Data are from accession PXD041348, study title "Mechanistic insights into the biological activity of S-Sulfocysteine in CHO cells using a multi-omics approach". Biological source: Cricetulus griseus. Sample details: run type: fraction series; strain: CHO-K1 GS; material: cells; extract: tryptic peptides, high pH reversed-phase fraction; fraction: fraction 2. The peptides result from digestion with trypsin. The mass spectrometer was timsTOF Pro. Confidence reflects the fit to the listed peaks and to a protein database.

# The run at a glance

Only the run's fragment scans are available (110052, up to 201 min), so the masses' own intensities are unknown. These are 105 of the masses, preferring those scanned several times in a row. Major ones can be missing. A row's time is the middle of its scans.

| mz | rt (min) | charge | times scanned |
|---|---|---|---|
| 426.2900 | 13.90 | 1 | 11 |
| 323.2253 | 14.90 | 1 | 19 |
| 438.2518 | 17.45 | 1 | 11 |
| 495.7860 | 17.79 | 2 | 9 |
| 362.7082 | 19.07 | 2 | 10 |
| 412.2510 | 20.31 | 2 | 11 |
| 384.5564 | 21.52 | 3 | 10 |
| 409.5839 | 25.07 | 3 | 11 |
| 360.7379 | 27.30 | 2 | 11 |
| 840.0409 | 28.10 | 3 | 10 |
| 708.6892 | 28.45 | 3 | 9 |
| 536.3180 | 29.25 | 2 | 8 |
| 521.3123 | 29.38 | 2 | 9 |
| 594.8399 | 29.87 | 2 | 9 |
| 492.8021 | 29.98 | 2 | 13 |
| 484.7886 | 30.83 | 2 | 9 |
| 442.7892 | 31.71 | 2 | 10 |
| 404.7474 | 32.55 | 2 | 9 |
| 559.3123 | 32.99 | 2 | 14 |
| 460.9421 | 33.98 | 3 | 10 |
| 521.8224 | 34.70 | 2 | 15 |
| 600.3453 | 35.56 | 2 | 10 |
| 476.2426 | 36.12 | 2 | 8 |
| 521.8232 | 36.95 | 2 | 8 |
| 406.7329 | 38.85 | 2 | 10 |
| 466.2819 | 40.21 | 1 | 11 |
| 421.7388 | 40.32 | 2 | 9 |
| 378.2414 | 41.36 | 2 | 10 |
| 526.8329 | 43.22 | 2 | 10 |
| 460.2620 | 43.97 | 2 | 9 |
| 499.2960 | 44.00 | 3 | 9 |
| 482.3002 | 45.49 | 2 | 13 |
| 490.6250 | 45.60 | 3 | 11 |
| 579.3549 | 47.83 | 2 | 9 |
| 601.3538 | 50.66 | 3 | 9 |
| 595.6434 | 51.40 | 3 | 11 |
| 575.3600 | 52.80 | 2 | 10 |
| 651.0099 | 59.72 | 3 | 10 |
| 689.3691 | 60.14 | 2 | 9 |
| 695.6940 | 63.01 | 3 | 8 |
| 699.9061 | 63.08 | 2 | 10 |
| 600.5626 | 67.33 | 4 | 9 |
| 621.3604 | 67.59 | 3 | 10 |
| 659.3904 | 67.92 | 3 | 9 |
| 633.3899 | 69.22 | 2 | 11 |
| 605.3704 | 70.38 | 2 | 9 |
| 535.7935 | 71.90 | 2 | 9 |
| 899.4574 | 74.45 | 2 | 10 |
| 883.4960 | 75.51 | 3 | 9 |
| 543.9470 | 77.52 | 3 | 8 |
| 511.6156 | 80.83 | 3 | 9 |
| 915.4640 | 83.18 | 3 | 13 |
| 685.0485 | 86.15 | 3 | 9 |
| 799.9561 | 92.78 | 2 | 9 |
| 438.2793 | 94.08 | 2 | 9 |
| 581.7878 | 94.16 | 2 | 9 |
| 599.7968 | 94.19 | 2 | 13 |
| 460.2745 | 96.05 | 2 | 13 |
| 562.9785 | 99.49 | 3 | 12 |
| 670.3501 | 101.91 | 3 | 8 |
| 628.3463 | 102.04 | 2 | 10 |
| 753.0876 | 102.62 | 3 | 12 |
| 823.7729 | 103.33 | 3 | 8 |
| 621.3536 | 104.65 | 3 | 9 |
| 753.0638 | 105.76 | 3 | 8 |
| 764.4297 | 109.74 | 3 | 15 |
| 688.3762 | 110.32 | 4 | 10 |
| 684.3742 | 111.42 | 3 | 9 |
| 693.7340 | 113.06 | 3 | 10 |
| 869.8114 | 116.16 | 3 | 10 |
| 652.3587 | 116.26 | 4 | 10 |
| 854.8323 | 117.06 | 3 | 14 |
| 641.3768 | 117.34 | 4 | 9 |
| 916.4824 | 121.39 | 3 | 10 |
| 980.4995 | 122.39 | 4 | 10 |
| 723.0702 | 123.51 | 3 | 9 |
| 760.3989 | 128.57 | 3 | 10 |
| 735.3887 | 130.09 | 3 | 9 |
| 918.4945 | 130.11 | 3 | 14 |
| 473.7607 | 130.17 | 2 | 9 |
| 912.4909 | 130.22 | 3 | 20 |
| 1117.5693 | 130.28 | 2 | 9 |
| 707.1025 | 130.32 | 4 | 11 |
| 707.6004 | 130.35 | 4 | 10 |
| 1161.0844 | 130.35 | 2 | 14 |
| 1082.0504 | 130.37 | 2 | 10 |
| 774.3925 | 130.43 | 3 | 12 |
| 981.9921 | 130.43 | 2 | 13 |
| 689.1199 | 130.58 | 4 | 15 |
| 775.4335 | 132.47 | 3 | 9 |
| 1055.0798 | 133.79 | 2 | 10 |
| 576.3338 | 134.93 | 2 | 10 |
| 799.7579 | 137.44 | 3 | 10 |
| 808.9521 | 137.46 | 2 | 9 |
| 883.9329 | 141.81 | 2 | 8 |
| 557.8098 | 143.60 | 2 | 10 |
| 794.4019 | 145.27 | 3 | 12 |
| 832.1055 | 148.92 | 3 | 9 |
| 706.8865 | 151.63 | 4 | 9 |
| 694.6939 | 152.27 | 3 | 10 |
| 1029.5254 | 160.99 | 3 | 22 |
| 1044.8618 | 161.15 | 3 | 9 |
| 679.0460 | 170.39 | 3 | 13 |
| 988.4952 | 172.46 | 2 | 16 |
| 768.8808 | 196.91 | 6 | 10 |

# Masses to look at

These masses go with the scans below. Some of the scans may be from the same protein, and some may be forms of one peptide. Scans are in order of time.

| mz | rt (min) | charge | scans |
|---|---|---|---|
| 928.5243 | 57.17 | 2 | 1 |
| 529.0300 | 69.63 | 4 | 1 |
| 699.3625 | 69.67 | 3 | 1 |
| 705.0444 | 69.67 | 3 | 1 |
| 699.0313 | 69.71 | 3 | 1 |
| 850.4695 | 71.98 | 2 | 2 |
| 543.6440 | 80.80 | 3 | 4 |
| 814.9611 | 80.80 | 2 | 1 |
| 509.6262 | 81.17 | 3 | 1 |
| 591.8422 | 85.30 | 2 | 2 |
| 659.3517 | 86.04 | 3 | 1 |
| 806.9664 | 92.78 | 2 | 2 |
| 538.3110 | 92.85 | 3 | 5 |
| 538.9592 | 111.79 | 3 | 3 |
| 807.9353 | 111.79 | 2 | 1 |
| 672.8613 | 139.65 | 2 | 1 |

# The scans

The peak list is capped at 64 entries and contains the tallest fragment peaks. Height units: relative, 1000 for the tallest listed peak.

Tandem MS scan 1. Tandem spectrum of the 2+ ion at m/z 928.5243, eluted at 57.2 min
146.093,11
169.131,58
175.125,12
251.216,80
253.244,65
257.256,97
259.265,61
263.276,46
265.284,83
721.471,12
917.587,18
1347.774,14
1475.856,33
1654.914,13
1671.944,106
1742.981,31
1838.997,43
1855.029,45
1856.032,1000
Best hit: (+42.01)-AAPVQQSSQPVGGK(+304.21)R
Reliability: 0.90
Other candidates: nothing close
Protein: THUMP domain-containing protein 1 (H671_3g9171, A0A061IDD6)
Fragment ions: y4 at 721.471 | y6 at 917.587 | y10 at 1347.774 | y13-NH3 at 1654.914 | y13 at 1671.944 | y14 at 1742.981 | prec at 1856.032

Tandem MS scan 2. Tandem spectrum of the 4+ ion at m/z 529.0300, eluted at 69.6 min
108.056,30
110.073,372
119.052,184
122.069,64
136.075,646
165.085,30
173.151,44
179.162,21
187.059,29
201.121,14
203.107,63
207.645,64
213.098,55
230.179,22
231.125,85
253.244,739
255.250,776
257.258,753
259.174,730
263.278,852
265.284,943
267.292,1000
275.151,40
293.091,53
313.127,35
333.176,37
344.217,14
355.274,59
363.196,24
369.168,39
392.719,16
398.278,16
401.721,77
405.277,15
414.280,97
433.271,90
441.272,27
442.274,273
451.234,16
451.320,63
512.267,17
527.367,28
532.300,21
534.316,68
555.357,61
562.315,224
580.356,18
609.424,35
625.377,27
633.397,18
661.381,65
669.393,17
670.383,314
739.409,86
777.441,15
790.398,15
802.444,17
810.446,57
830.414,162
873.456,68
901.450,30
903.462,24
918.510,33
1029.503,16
Best hit: (+304.21)-HIDC(+57.02)AQVYQNEK(+304.21)
Reliability: 0.99
Other candidates: nothing close
Protein: aldose reductase (Akr1b1, G3HH30)
Fragment ions: imm(H) at 110.073 | imm(Y) at 136.075 | a1 at 414.280 | b1 at 442.274 | b5++ at 451.234 | y1 at 451.320 | a2 at 527.367 | b2 at 555.357 | y2 at 580.356 | b3 at 670.383 | b4 at 830.414 | a5 at 873.456 | b5 at 901.450 | b6 at 1029.503

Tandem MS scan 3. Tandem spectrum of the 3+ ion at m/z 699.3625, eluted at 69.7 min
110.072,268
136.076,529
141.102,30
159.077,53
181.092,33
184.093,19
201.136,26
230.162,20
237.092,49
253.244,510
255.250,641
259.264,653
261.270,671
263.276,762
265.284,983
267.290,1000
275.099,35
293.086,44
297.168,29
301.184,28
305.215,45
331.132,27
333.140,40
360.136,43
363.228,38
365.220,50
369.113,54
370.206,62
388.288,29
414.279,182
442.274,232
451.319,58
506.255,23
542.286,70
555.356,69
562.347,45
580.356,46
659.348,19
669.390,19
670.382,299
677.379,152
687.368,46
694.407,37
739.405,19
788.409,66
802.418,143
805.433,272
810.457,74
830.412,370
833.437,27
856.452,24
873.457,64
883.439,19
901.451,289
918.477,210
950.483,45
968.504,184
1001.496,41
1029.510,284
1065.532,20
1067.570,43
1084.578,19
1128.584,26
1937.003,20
Relative to scan 2, this peptide measures about 17.03 Da lighter. Recurring here: that scan's b1, b2, b3, b4, b5, b6, y1 and y2.
Best hit: (+304.21)-HIDC(+57.02)AQVYQ(-17.03)NEK(+304.21)
Reliability: 0.50
Other candidates: (+304.21)-HIDC(+57.02)AQVYQN(-17.03)EK(+304.21) 0.25; another sequence or form 0.25
Positional isomers that this scan does not fully resolve.
Protein: aldose reductase (Akr1b1, G3HH30), if the peptide is right
Fragment ions (top candidate): imm(H) at 110.072 | imm(Y) at 136.076 | cleaved tag at 305.215 | C(+57.02)AQ internal at 360.136 | a1 at 414.279 | b1 at 442.274 | y1 at 451.319 | b6-H2O++ at 506.255 | b2 at 555.356 | y2-H2O at 562.347 | y2 at 580.356 | b3 at 670.382 | y3-NH3 at 677.379 | y3 at 694.407 | y4-NH3 at 788.409 | a4 at 802.418 | y4 at 805.433 | b4 at 830.412 | a5 at 873.457 | b5-H2O at 883.439 | b5 at 901.451 | y5-H2O at 950.483 | y5 at 968.504 | b6 at 1029.510 | y6 at 1067.570 | b7 at 1128.584

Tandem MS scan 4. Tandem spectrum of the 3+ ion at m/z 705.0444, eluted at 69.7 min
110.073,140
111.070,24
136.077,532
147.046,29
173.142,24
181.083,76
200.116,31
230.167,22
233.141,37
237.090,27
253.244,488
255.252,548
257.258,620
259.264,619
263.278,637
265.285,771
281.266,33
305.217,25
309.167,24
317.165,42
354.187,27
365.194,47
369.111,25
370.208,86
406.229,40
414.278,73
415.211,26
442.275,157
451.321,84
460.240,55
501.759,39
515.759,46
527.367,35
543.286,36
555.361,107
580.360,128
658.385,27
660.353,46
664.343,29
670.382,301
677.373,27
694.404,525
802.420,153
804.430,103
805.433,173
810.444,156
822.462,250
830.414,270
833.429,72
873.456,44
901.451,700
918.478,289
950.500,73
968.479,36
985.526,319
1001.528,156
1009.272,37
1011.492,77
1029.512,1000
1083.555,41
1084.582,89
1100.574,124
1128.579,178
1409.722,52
The same neutral mass as scan 2, at another charge and at about the same time. The peaks in common include scan 2's b1, b2, b3, b4, b5, b6, y1 and y2.
Best hit: (+304.21)-HIDC(+57.02)AQVYQNEK(+304.21)
Reliability: 0.90
Other candidates: nothing close
Protein: aldose reductase (Akr1b1, G3HH30)
Fragment ions: imm(H) at 110.073 | imm(Y) at 136.077 | a1 at 414.278 | b1 at 442.275 | y1 at 451.321 | a2 at 527.367 | b2 at 555.361 | y2 at 580.360 | b3 at 670.382 | y3-NH3 at 677.373 | y3 at 694.404 | a4 at 802.420 | y4-NH3 at 805.433 | y4 at 822.462 | b4 at 830.414 | a5 at 873.456 | b5 at 901.451 | y5 at 985.526 | b6-H2O at 1011.492 | b6 at 1029.512 | y6 at 1084.582 | b7 at 1128.579

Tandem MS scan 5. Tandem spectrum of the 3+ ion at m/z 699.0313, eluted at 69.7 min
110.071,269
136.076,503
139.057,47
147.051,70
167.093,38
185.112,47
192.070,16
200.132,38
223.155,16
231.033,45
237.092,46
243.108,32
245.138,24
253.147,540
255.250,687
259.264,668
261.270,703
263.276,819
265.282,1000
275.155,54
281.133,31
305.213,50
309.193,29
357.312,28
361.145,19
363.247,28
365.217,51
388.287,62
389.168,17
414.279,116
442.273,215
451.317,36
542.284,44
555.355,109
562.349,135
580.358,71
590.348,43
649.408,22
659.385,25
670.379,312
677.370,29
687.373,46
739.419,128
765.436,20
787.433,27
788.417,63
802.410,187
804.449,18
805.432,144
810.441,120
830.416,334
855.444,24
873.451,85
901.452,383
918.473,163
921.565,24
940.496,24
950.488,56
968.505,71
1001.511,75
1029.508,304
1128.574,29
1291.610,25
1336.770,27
Best hit: unknown

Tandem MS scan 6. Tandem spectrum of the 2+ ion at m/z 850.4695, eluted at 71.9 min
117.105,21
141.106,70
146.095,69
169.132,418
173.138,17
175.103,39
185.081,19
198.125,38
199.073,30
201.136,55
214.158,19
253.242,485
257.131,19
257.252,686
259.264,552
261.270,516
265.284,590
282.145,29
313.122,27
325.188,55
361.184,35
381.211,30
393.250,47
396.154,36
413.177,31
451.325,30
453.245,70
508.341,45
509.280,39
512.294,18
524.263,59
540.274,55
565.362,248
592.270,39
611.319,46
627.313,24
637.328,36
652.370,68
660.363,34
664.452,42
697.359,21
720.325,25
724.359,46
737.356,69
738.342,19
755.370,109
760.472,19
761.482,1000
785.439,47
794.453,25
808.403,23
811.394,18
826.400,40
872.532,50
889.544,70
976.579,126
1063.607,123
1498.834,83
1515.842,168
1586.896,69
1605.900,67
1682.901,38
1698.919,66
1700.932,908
Compared with scan 1, this peptide measures about 156.11 Da lighter. Shifted by that mass: that scan's y4 to 565.362 (y3 here), y6 to 761.482 (y5 here), y13 to 1515.842 (y12 here), y14 to 1586.896 (y13 here).
Best hit: (+42.01)-AAPVQQSSQPVGGK(+304.21)
Reliability: 0.99
Other candidates: nothing close
Protein: THUMP domain-containing protein 1 (H671_3g9171, A0A061IDD6)
Fragment ions: b3 at 282.145 | PVQ internal at 325.188 | b4 at 381.211 | y1 at 451.325 | PVQQ internal at 453.245 | y2 at 508.341 | b5 at 509.280 | PVQQS internal at 540.274 | y3 at 565.362 | PVQQSS internal at 627.313 | b6 at 637.328 | y10++ at 660.363 | b7 at 724.359 | y5 at 761.482 | y13-NH3++ at 785.439 | b8 at 811.394 | y6 at 889.544 | y7 at 976.579 | y8 at 1063.607 | y12-NH3 at 1498.834 | y12 at 1515.842 | y13 at 1586.896

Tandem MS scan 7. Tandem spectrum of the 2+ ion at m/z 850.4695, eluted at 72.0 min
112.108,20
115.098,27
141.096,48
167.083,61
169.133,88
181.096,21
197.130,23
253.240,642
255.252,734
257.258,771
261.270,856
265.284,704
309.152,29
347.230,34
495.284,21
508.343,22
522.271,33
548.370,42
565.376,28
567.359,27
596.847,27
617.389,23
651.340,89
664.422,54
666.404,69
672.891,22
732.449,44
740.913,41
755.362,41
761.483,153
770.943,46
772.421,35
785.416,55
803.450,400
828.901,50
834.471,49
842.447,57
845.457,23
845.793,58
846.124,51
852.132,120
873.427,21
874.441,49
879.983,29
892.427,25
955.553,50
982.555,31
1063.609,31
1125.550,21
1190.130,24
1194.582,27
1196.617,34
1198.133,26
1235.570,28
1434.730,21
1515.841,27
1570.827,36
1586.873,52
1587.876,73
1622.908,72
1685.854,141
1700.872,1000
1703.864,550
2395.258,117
The same precursor as scan 6 and at about the same time. The peaks in common include scan 6's y2, y5, y8, y12 and y13.
Best hit: (+42.01)-AAPVQQSSQPVGGK(+304.21)
Reliability: 0.90
Other candidates: nothing close
Protein: THUMP domain-containing protein 1 (H671_3g9171, A0A061IDD6)
Fragment ions: b2-H2O at 167.083 | y2 at 508.343 | y4 at 664.422 | y5 at 761.483 | y13-NH3++ at 785.416 | y8 at 1063.609 | y12 at 1515.841 | y13 at 1586.873 | y13 13C at 1587.876

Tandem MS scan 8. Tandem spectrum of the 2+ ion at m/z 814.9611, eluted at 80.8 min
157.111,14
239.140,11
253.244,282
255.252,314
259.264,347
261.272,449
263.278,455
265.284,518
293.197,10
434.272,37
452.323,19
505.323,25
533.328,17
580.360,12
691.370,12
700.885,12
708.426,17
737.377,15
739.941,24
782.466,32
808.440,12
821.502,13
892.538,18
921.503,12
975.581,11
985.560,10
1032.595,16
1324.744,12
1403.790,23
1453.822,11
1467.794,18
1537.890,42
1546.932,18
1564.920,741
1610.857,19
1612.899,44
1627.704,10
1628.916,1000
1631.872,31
Best hit: (+304.21)-EVGM(+15.99)ALQEK(+304.21)
Reliability: 0.90
Other candidates: nothing close
Protein: aldose reductase (Akr1b1, G3HH30)
Fragment ions: a2 at 505.323 | b2 at 533.328 | y2 at 580.360 | y3 at 708.426 | b4 at 737.377 | y4 at 821.502 | y5 at 892.538 | b6 at 921.503 | y6-CH4SO at 975.581 | b7-CH4SO at 985.560 | y7-CH4SO at 1032.595 | prec at 1628.916

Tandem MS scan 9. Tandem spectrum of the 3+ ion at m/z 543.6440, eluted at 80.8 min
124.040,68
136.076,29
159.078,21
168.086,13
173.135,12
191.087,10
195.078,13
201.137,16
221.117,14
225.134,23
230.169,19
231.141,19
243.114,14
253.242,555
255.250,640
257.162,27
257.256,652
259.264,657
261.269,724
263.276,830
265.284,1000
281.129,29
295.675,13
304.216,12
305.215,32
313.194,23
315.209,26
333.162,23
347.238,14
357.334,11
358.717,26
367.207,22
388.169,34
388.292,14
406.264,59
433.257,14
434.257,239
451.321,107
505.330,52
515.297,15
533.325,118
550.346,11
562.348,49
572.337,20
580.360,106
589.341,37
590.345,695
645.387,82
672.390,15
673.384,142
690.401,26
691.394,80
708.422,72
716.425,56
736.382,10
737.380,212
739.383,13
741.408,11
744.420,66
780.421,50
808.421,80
Same neutral mass as scan 8, at another charge and at about the same time. Recurring here: that scan's b2, b4, y2 and y3.
Best hit: (+304.21)-EVGM(+15.99)ALQEK(+304.21)
Reliability: 0.99
Other candidates: nothing close
Protein: aldose reductase (Akr1b1, G3HH30)
Fragment ions: cleaved tag at 305.215 | a1 at 406.264 | b1 at 434.257 | y1 at 451.321 | a2 at 505.330 | b2 at 533.325 | a3 at 562.348 | b3-H2O at 572.337 | y2 at 580.360 | y8-H2O++ at 589.341 | b3 at 590.345 | b4-CH4SO at 673.384 | y3-H2O at 690.401 | y3-NH3 at 691.394 | y3 at 708.422 | b4 at 737.380 | b5-CH4SO at 744.420 | a5 at 780.421 | b5 at 808.421

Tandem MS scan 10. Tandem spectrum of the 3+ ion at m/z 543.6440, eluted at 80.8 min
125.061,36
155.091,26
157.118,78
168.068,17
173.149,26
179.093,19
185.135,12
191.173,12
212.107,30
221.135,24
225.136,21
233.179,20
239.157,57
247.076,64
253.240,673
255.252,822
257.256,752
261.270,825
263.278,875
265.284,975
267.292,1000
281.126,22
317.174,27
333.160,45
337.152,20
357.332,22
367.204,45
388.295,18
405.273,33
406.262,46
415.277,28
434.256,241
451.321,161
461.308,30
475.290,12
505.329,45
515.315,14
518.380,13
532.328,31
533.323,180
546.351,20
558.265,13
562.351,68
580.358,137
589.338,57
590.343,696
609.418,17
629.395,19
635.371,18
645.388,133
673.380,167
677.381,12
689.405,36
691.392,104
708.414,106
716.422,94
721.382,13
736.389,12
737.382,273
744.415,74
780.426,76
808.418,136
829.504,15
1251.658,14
Same precursor as scan 9 and at about the same time. The peaks in common include that scan's b1, b2, b3, b4, b5, y1, y2 and y3.
Best hit: (+304.21)-EVGM(+15.99)ALQEK(+304.21)
Reliability: 0.99
Other candidates: nothing close
Protein: aldose reductase (Akr1b1, G3HH30)
Fragment ions: a1 at 406.262 | b1 at 434.256 | y1 at 451.321 | a2 at 505.329 | b2-H2O at 515.315 | b2 at 533.323 | a3 at 562.351 | y2 at 580.358 | y8-H2O++ at 589.338 | b3 at 590.343 | b4-CH4SO at 673.380 | y3-NH3 at 691.392 | y3 at 708.414 | b4 at 737.382 | b5-CH4SO at 744.415 | a5 at 780.426 | b5 at 808.418

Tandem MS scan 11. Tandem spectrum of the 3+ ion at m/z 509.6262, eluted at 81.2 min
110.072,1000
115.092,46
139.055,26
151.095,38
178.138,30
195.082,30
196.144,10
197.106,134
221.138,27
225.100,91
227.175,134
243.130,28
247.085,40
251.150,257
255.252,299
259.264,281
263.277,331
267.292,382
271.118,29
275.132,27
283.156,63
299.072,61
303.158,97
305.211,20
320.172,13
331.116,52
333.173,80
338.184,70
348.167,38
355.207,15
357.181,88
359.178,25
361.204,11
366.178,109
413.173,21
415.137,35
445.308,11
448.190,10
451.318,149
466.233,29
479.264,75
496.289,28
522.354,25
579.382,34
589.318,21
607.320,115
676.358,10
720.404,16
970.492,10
Best hit: (+42.01)-VSHLQLNNGAK(+304.21)
Reliability: 0.99
Other candidates: nothing close
Protein: aldose reductase (Akr1b1, G3HH30)
Fragment ions: imm(H) at 110.072 | a3 at 338.184 | b3-H2O at 348.167 | b3 at 366.178 | y1 at 451.318 | b8-NH3++ at 466.233 | b4 at 479.264 | y2 at 522.354 | y3 at 579.382 | b5-H2O at 589.318 | b5 at 607.320 | b6 at 720.404

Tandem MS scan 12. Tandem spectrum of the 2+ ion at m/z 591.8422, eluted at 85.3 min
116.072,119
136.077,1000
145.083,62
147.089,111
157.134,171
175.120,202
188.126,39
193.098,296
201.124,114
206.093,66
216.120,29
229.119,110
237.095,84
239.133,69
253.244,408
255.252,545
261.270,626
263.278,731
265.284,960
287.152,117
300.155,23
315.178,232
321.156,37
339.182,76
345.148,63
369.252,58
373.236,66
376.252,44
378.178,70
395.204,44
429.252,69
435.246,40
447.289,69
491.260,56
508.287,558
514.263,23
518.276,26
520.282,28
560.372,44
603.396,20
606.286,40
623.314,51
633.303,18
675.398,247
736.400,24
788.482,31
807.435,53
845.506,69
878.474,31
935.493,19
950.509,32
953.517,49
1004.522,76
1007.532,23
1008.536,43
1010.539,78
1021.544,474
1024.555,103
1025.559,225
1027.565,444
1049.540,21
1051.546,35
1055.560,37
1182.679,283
Best hit: (+304.21)-AAIDIGYR
Reliability: 0.99
Other candidates: nothing close
Protein: aldose reductase (Akr1b1, G3HH30)
Fragment ions: imm(Y) at 136.077 | y1 at 175.120 | AID internal at 300.155 | y2-NH3 at 321.156 | b1 at 376.252 | y3-NH3 at 378.178 | y3 at 395.204 | b2 at 447.289 | y4-NH3 at 491.260 | y4 at 508.287 | b3 at 560.372 | y5-NH3 at 606.286 | y5 at 623.314 | b4 at 675.398 | y6 at 736.400 | b5 at 788.482 | y7 at 807.435 | b6 at 845.506 | prec at 1182.679

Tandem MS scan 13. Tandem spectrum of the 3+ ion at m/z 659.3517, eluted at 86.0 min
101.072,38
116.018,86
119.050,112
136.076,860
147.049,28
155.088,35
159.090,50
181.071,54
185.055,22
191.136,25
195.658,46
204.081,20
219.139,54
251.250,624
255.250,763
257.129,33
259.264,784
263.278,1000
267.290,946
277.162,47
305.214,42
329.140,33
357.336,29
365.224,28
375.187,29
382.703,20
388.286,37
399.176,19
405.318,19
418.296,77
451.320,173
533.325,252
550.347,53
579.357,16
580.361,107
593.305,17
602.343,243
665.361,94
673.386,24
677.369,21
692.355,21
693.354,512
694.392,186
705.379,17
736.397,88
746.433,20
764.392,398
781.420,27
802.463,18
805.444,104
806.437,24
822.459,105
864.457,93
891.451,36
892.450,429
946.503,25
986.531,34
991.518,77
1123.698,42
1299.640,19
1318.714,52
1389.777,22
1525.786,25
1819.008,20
Against scan 2, this peptide measures about 137.06 Da lighter. Recurring here: scan 2's y1 and y2. Moved by the same mass: that scan's b2 to 418.296 (b1 here), b3 to 533.325 (b2 here), b4 to 693.354 (b3 here), b5 to 764.392 (b4 here), b6 to 892.450 (b5 here).
Best hit: (+304.21)-IDC(+57.02)AQVYQNEK(+304.21)
Reliability: 0.99
Other candidates: nothing close
Protein: aldose reductase (Akr1b1, G3HH30)
Fragment ions: imm(Q) at 101.072 | imm(Y) at 136.076 | cleaved tag at 305.214 | b1 at 418.296 | y1 at 451.320 | b2 at 533.325 | y2 at 580.361 | a3 at 665.361 | b3 at 693.354 | a4 at 736.397 | b4 at 764.392 | y4 at 822.459 | a5 at 864.457 | b5 at 892.450 | b6 at 991.518

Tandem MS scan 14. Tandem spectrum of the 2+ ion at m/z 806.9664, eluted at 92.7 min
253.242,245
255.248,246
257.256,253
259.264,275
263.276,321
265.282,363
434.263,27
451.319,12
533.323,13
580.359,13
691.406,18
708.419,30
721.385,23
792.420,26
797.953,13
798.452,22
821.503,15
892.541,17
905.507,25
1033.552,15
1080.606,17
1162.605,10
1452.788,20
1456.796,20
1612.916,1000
Compared with scan 8, the neutral mass is about 15.99 Da lighter. The peaks in common include that scan's b2, y2, y3, y4 and y5. Shifted by that mass: that scan's b4 to 721.385, b6 to 905.507.
Best hit: (+304.21)-EVGMALQEK(+304.21)
Reliability: 0.90
Other candidates: nothing close
Protein: aldose reductase (Akr1b1, G3HH30)
Fragment ions: y1 at 451.319 | b2 at 533.323 | y2 at 580.359 | y3 at 708.419 | b4 at 721.385 | b5 at 792.420 | prec-H2O++ at 797.953 | prec-NH3++ at 798.452 | y4 at 821.503 | y5 at 892.541 | b6 at 905.507 | y7 at 1080.606 | b8 at 1162.605 | prec at 1612.916

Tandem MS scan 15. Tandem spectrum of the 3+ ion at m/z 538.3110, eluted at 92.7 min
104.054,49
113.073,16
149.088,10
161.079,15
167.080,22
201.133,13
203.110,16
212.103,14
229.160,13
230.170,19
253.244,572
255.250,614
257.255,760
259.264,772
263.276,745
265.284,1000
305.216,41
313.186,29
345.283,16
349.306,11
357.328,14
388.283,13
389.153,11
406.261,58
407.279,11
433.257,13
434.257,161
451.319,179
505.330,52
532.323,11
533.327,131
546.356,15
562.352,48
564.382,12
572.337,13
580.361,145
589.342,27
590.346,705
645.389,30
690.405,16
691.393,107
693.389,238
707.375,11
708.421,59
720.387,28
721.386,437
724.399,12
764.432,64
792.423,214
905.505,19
Same neutral mass as scan 14, at another charge and at about the same time. Recurring here: scan 14's b2, b4, b5, b6, y1, y2 and y3.
Best hit: (+304.21)-EVGMALQEK(+304.21)
Reliability: 0.99
Other candidates: nothing close
Protein: aldose reductase (Akr1b1, G3HH30)
Fragment ions: imm(M) at 104.054 | cleaved tag at 305.216 | ALQ internal at 313.186 | a1 at 406.261 | b1 at 434.257 | y1 at 451.319 | a2 at 505.330 | b2 at 533.327 | a3 at 562.352 | b3-H2O at 572.337 | y2 at 580.361 | b3 at 590.346 | y3-H2O at 690.405 | y3-NH3 at 691.393 | a4 at 693.389 | y3 at 708.421 | b4 at 721.386 | a5 at 764.432 | b5 at 792.423 | b6 at 905.505

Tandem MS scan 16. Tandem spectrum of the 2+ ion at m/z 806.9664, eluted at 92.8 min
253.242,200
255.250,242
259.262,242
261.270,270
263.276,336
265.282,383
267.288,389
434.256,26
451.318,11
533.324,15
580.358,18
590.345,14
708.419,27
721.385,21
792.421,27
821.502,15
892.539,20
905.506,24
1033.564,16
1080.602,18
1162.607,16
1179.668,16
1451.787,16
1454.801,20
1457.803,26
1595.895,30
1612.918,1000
Same precursor as scan 14 and at about the same time. The peaks in common include that scan's b6, b8, y1, y2, y3, y4, y5 and y7.
Best hit: (+304.21)-EVGMALQEK(+304.21)
Reliability: 0.90
Other candidates: nothing close
Protein: aldose reductase (Akr1b1, G3HH30)
Fragment ions: b1 at 434.256 | y1 at 451.318 | b2 at 533.324 | y2 at 580.358 | b3 at 590.345 | y3 at 708.419 | b4 at 721.385 | b5 at 792.421 | y4 at 821.502 | y5 at 892.539 | b6 at 905.506 | b7 at 1033.564 | y7 at 1080.602 | b8 at 1162.607 | y8 at 1179.668 | prec at 1612.918

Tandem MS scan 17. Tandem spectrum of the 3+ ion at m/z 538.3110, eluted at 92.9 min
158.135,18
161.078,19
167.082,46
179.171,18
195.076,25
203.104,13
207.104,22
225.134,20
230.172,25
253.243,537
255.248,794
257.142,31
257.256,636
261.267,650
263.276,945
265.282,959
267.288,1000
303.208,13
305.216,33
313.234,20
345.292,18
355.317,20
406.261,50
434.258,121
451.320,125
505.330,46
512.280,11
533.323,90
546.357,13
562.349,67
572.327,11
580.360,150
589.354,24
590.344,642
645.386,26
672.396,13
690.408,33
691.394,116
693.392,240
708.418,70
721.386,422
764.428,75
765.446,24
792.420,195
The same precursor as scan 15 and at about the same time. The peaks in common include scan 15's b1, b2, b3, b4, b5, y1, y2 and y3.
Best hit: (+304.21)-EVGMALQEK(+304.21)
Reliability: 0.99
Other candidates: nothing close
Protein: aldose reductase (Akr1b1, G3HH30)
Fragment ions: a1 at 406.261 | b1 at 434.258 | y1 at 451.320 | a2 at 505.330 | b2 at 533.323 | a3 at 562.349 | y2 at 580.360 | b3 at 590.344 | y3-H2O at 690.408 | y3-NH3 at 691.394 | a4 at 693.392 | y3 at 708.418 | b4 at 721.386 | a5 at 764.428 | b5 at 792.420

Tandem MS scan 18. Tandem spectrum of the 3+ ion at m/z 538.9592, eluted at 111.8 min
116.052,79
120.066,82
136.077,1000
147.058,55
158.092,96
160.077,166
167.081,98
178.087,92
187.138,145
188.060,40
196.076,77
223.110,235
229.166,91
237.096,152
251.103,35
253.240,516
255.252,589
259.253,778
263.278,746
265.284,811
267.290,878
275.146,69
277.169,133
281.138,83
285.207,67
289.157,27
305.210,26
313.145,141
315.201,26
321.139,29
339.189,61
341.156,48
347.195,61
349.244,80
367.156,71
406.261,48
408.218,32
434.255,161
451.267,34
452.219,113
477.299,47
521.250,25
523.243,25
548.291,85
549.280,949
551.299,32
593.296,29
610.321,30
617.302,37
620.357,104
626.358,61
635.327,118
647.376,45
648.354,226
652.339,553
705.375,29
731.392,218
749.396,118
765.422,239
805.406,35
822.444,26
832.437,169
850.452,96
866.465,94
Best hit: (+304.21)-EDVTTLLSYNR
Reliability: 0.99
Other candidates: nothing close
Protein: aldose reductase (Akr1b1, G3HH30)
Fragment ions: imm(Y) at 136.077 | y1-NH3 at 158.092 | y2 at 289.157 | a1 at 406.261 | b1 at 434.255 | y3 at 452.219 | y4-H2O at 521.250 | b2 at 549.280 | a3 at 620.357 | b3 at 648.354 | y5 at 652.339 | b4-H2O at 731.392 | b4 at 749.396 | y6 at 765.422 | a5 at 822.444 | b5-H2O at 832.437 | b5 at 850.452 | y7 at 866.465

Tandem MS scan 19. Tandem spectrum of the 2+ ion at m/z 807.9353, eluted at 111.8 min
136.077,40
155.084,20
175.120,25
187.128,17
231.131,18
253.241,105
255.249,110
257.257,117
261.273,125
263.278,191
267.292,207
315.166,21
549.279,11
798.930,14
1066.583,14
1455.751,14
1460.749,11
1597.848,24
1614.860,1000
Best hit: (+304.21)-EDVTTLLSYNR
Reliability: 0.60
Other candidates: another sequence or form 0.40
Protein: aldose reductase (Akr1b1, G3HH30), if the peptide is right
Fragment ions: imm(Y) at 136.077 | y1 at 175.120 | b2 at 549.279 | prec-H2O++ at 798.930 | y9 at 1066.583 | prec at 1614.860

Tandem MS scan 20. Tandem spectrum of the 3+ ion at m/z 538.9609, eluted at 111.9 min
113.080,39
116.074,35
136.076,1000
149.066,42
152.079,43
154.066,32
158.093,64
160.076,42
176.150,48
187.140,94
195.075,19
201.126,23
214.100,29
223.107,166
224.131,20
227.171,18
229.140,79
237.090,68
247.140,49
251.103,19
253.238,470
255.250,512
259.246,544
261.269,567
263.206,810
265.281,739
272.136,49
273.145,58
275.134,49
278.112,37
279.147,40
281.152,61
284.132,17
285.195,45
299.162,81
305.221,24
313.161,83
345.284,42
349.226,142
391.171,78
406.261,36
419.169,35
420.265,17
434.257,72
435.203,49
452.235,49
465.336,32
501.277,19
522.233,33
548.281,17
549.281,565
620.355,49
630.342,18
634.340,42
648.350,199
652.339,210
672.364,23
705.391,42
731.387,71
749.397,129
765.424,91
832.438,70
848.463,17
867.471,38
Same precursor as scan 18 and at about the same time. Shared peaks include scan 18's b1, b2, b3, b4, y5 and y6.
Best hit: (+304.21)-EDVTTLLSYNR
Reliability: 0.99
Other candidates: nothing close
Protein: aldose reductase (Akr1b1, G3HH30)
Fragment ions: imm(Y) at 136.076 | y1-NH3 at 158.093 | y2-NH3 at 272.136 | a1 at 406.261 | b1 at 434.257 | y4-NH3 at 522.233 | b2 at 549.281 | a3 at 620.355 | b3-H2O at 630.342 | b3 at 648.350 | y5 at 652.339 | b4-H2O at 731.387 | b4 at 749.397 | y6 at 765.424 | b5-H2O at 832.438 | y7-H2O at 848.463

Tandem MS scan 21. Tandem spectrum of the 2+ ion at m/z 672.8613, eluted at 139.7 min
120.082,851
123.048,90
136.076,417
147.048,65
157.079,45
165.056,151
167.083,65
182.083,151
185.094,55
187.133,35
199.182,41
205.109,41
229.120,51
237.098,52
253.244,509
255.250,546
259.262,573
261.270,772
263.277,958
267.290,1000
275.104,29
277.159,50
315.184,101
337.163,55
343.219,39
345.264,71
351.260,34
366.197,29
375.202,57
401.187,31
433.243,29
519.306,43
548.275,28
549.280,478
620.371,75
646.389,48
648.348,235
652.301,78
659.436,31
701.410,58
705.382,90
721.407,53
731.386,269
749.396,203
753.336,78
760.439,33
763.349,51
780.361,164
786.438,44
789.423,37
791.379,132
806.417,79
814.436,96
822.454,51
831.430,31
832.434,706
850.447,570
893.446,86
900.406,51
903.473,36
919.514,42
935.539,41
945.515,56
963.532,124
Relative to scan 18, this peptide measures about 270.15 Da lighter. The peaks in common include that scan's b2, b3, b4 and b5.
Best hit: (+304.21)-EDVTTLLSY
Reliability: 0.99
Other candidates: nothing close
Protein: aldose reductase (Akr1b1, G3HH30)
Fragment ions: imm(Y) at 136.076 | y1 at 182.083 | b2 at 549.280 | b3 at 648.348 | a4 at 721.407 | b4-H2O at 731.386 | b4 at 749.396 | a5 at 822.454 | b5-H2O at 832.434 | b5 at 850.447 | y8-H2O at 893.446 | a6 at 935.539 | b6-H2O at 945.515 | b6 at 963.532

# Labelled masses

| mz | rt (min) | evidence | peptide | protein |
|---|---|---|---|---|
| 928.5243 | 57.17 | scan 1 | (+42.01)-AAPVQQSSQPVGGK(+304.21)R | THUMP domain-containing protein 1 (A0A061IDD6) |
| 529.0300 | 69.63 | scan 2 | (+304.21)-HIDC(+57.02)AQVYQNEK(+304.21) | Akr1b1 |
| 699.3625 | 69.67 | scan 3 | (+304.21)-HIDC(+57.02)AQVYQ(-17.03)NEK(+304.21) (uncertain) | Akr1b1, if the peptide is right |
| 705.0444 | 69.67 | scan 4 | (+304.21)-HIDC(+57.02)AQVYQNEK(+304.21) | Akr1b1 |
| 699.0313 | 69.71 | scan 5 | unlabelled | - |
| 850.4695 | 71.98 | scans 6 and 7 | (+42.01)-AAPVQQSSQPVGGK(+304.21) | THUMP domain-containing protein 1 (A0A061IDD6) |
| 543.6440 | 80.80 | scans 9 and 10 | (+304.21)-EVGM(+15.99)ALQEK(+304.21) | Akr1b1 |
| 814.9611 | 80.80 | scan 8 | (+304.21)-EVGM(+15.99)ALQEK(+304.21) | Akr1b1 |
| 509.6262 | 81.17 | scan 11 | (+42.01)-VSHLQLNNGAK(+304.21) | Akr1b1 |
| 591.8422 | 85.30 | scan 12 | (+304.21)-AAIDIGYR | Akr1b1 |
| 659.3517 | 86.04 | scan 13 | (+304.21)-IDC(+57.02)AQVYQNEK(+304.21) | Akr1b1 |
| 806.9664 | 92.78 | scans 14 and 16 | (+304.21)-EVGMALQEK(+304.21) | Akr1b1 |
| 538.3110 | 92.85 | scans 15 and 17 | (+304.21)-EVGMALQEK(+304.21) | Akr1b1 |
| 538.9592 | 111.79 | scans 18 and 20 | (+304.21)-EDVTTLLSYNR | Akr1b1 |
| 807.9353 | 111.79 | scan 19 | (+304.21)-EDVTTLLSYNR (uncertain) | Akr1b1, if the peptide is right |
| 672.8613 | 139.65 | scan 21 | (+304.21)-EDVTTLLSY | Akr1b1 |

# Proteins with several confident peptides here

- Scans 1, 6 and 7: 2 peptides of THUMP domain-containing protein 1 (H671_3g9171, A0A061IDD6). These scans cover residues 2-16 of its 430 residues.
- Scans 2, 4, 8, 9, 10, 11, 12, 13, 14, 15, 16, 17, 18, 20 and 21: 7 peptides of aldose reductase (Akr1b1, G3HH30). These scans cover residues 2-12, 34-62 and 284-294 of its 316 residues. Scans 3 and 19 may belong here too.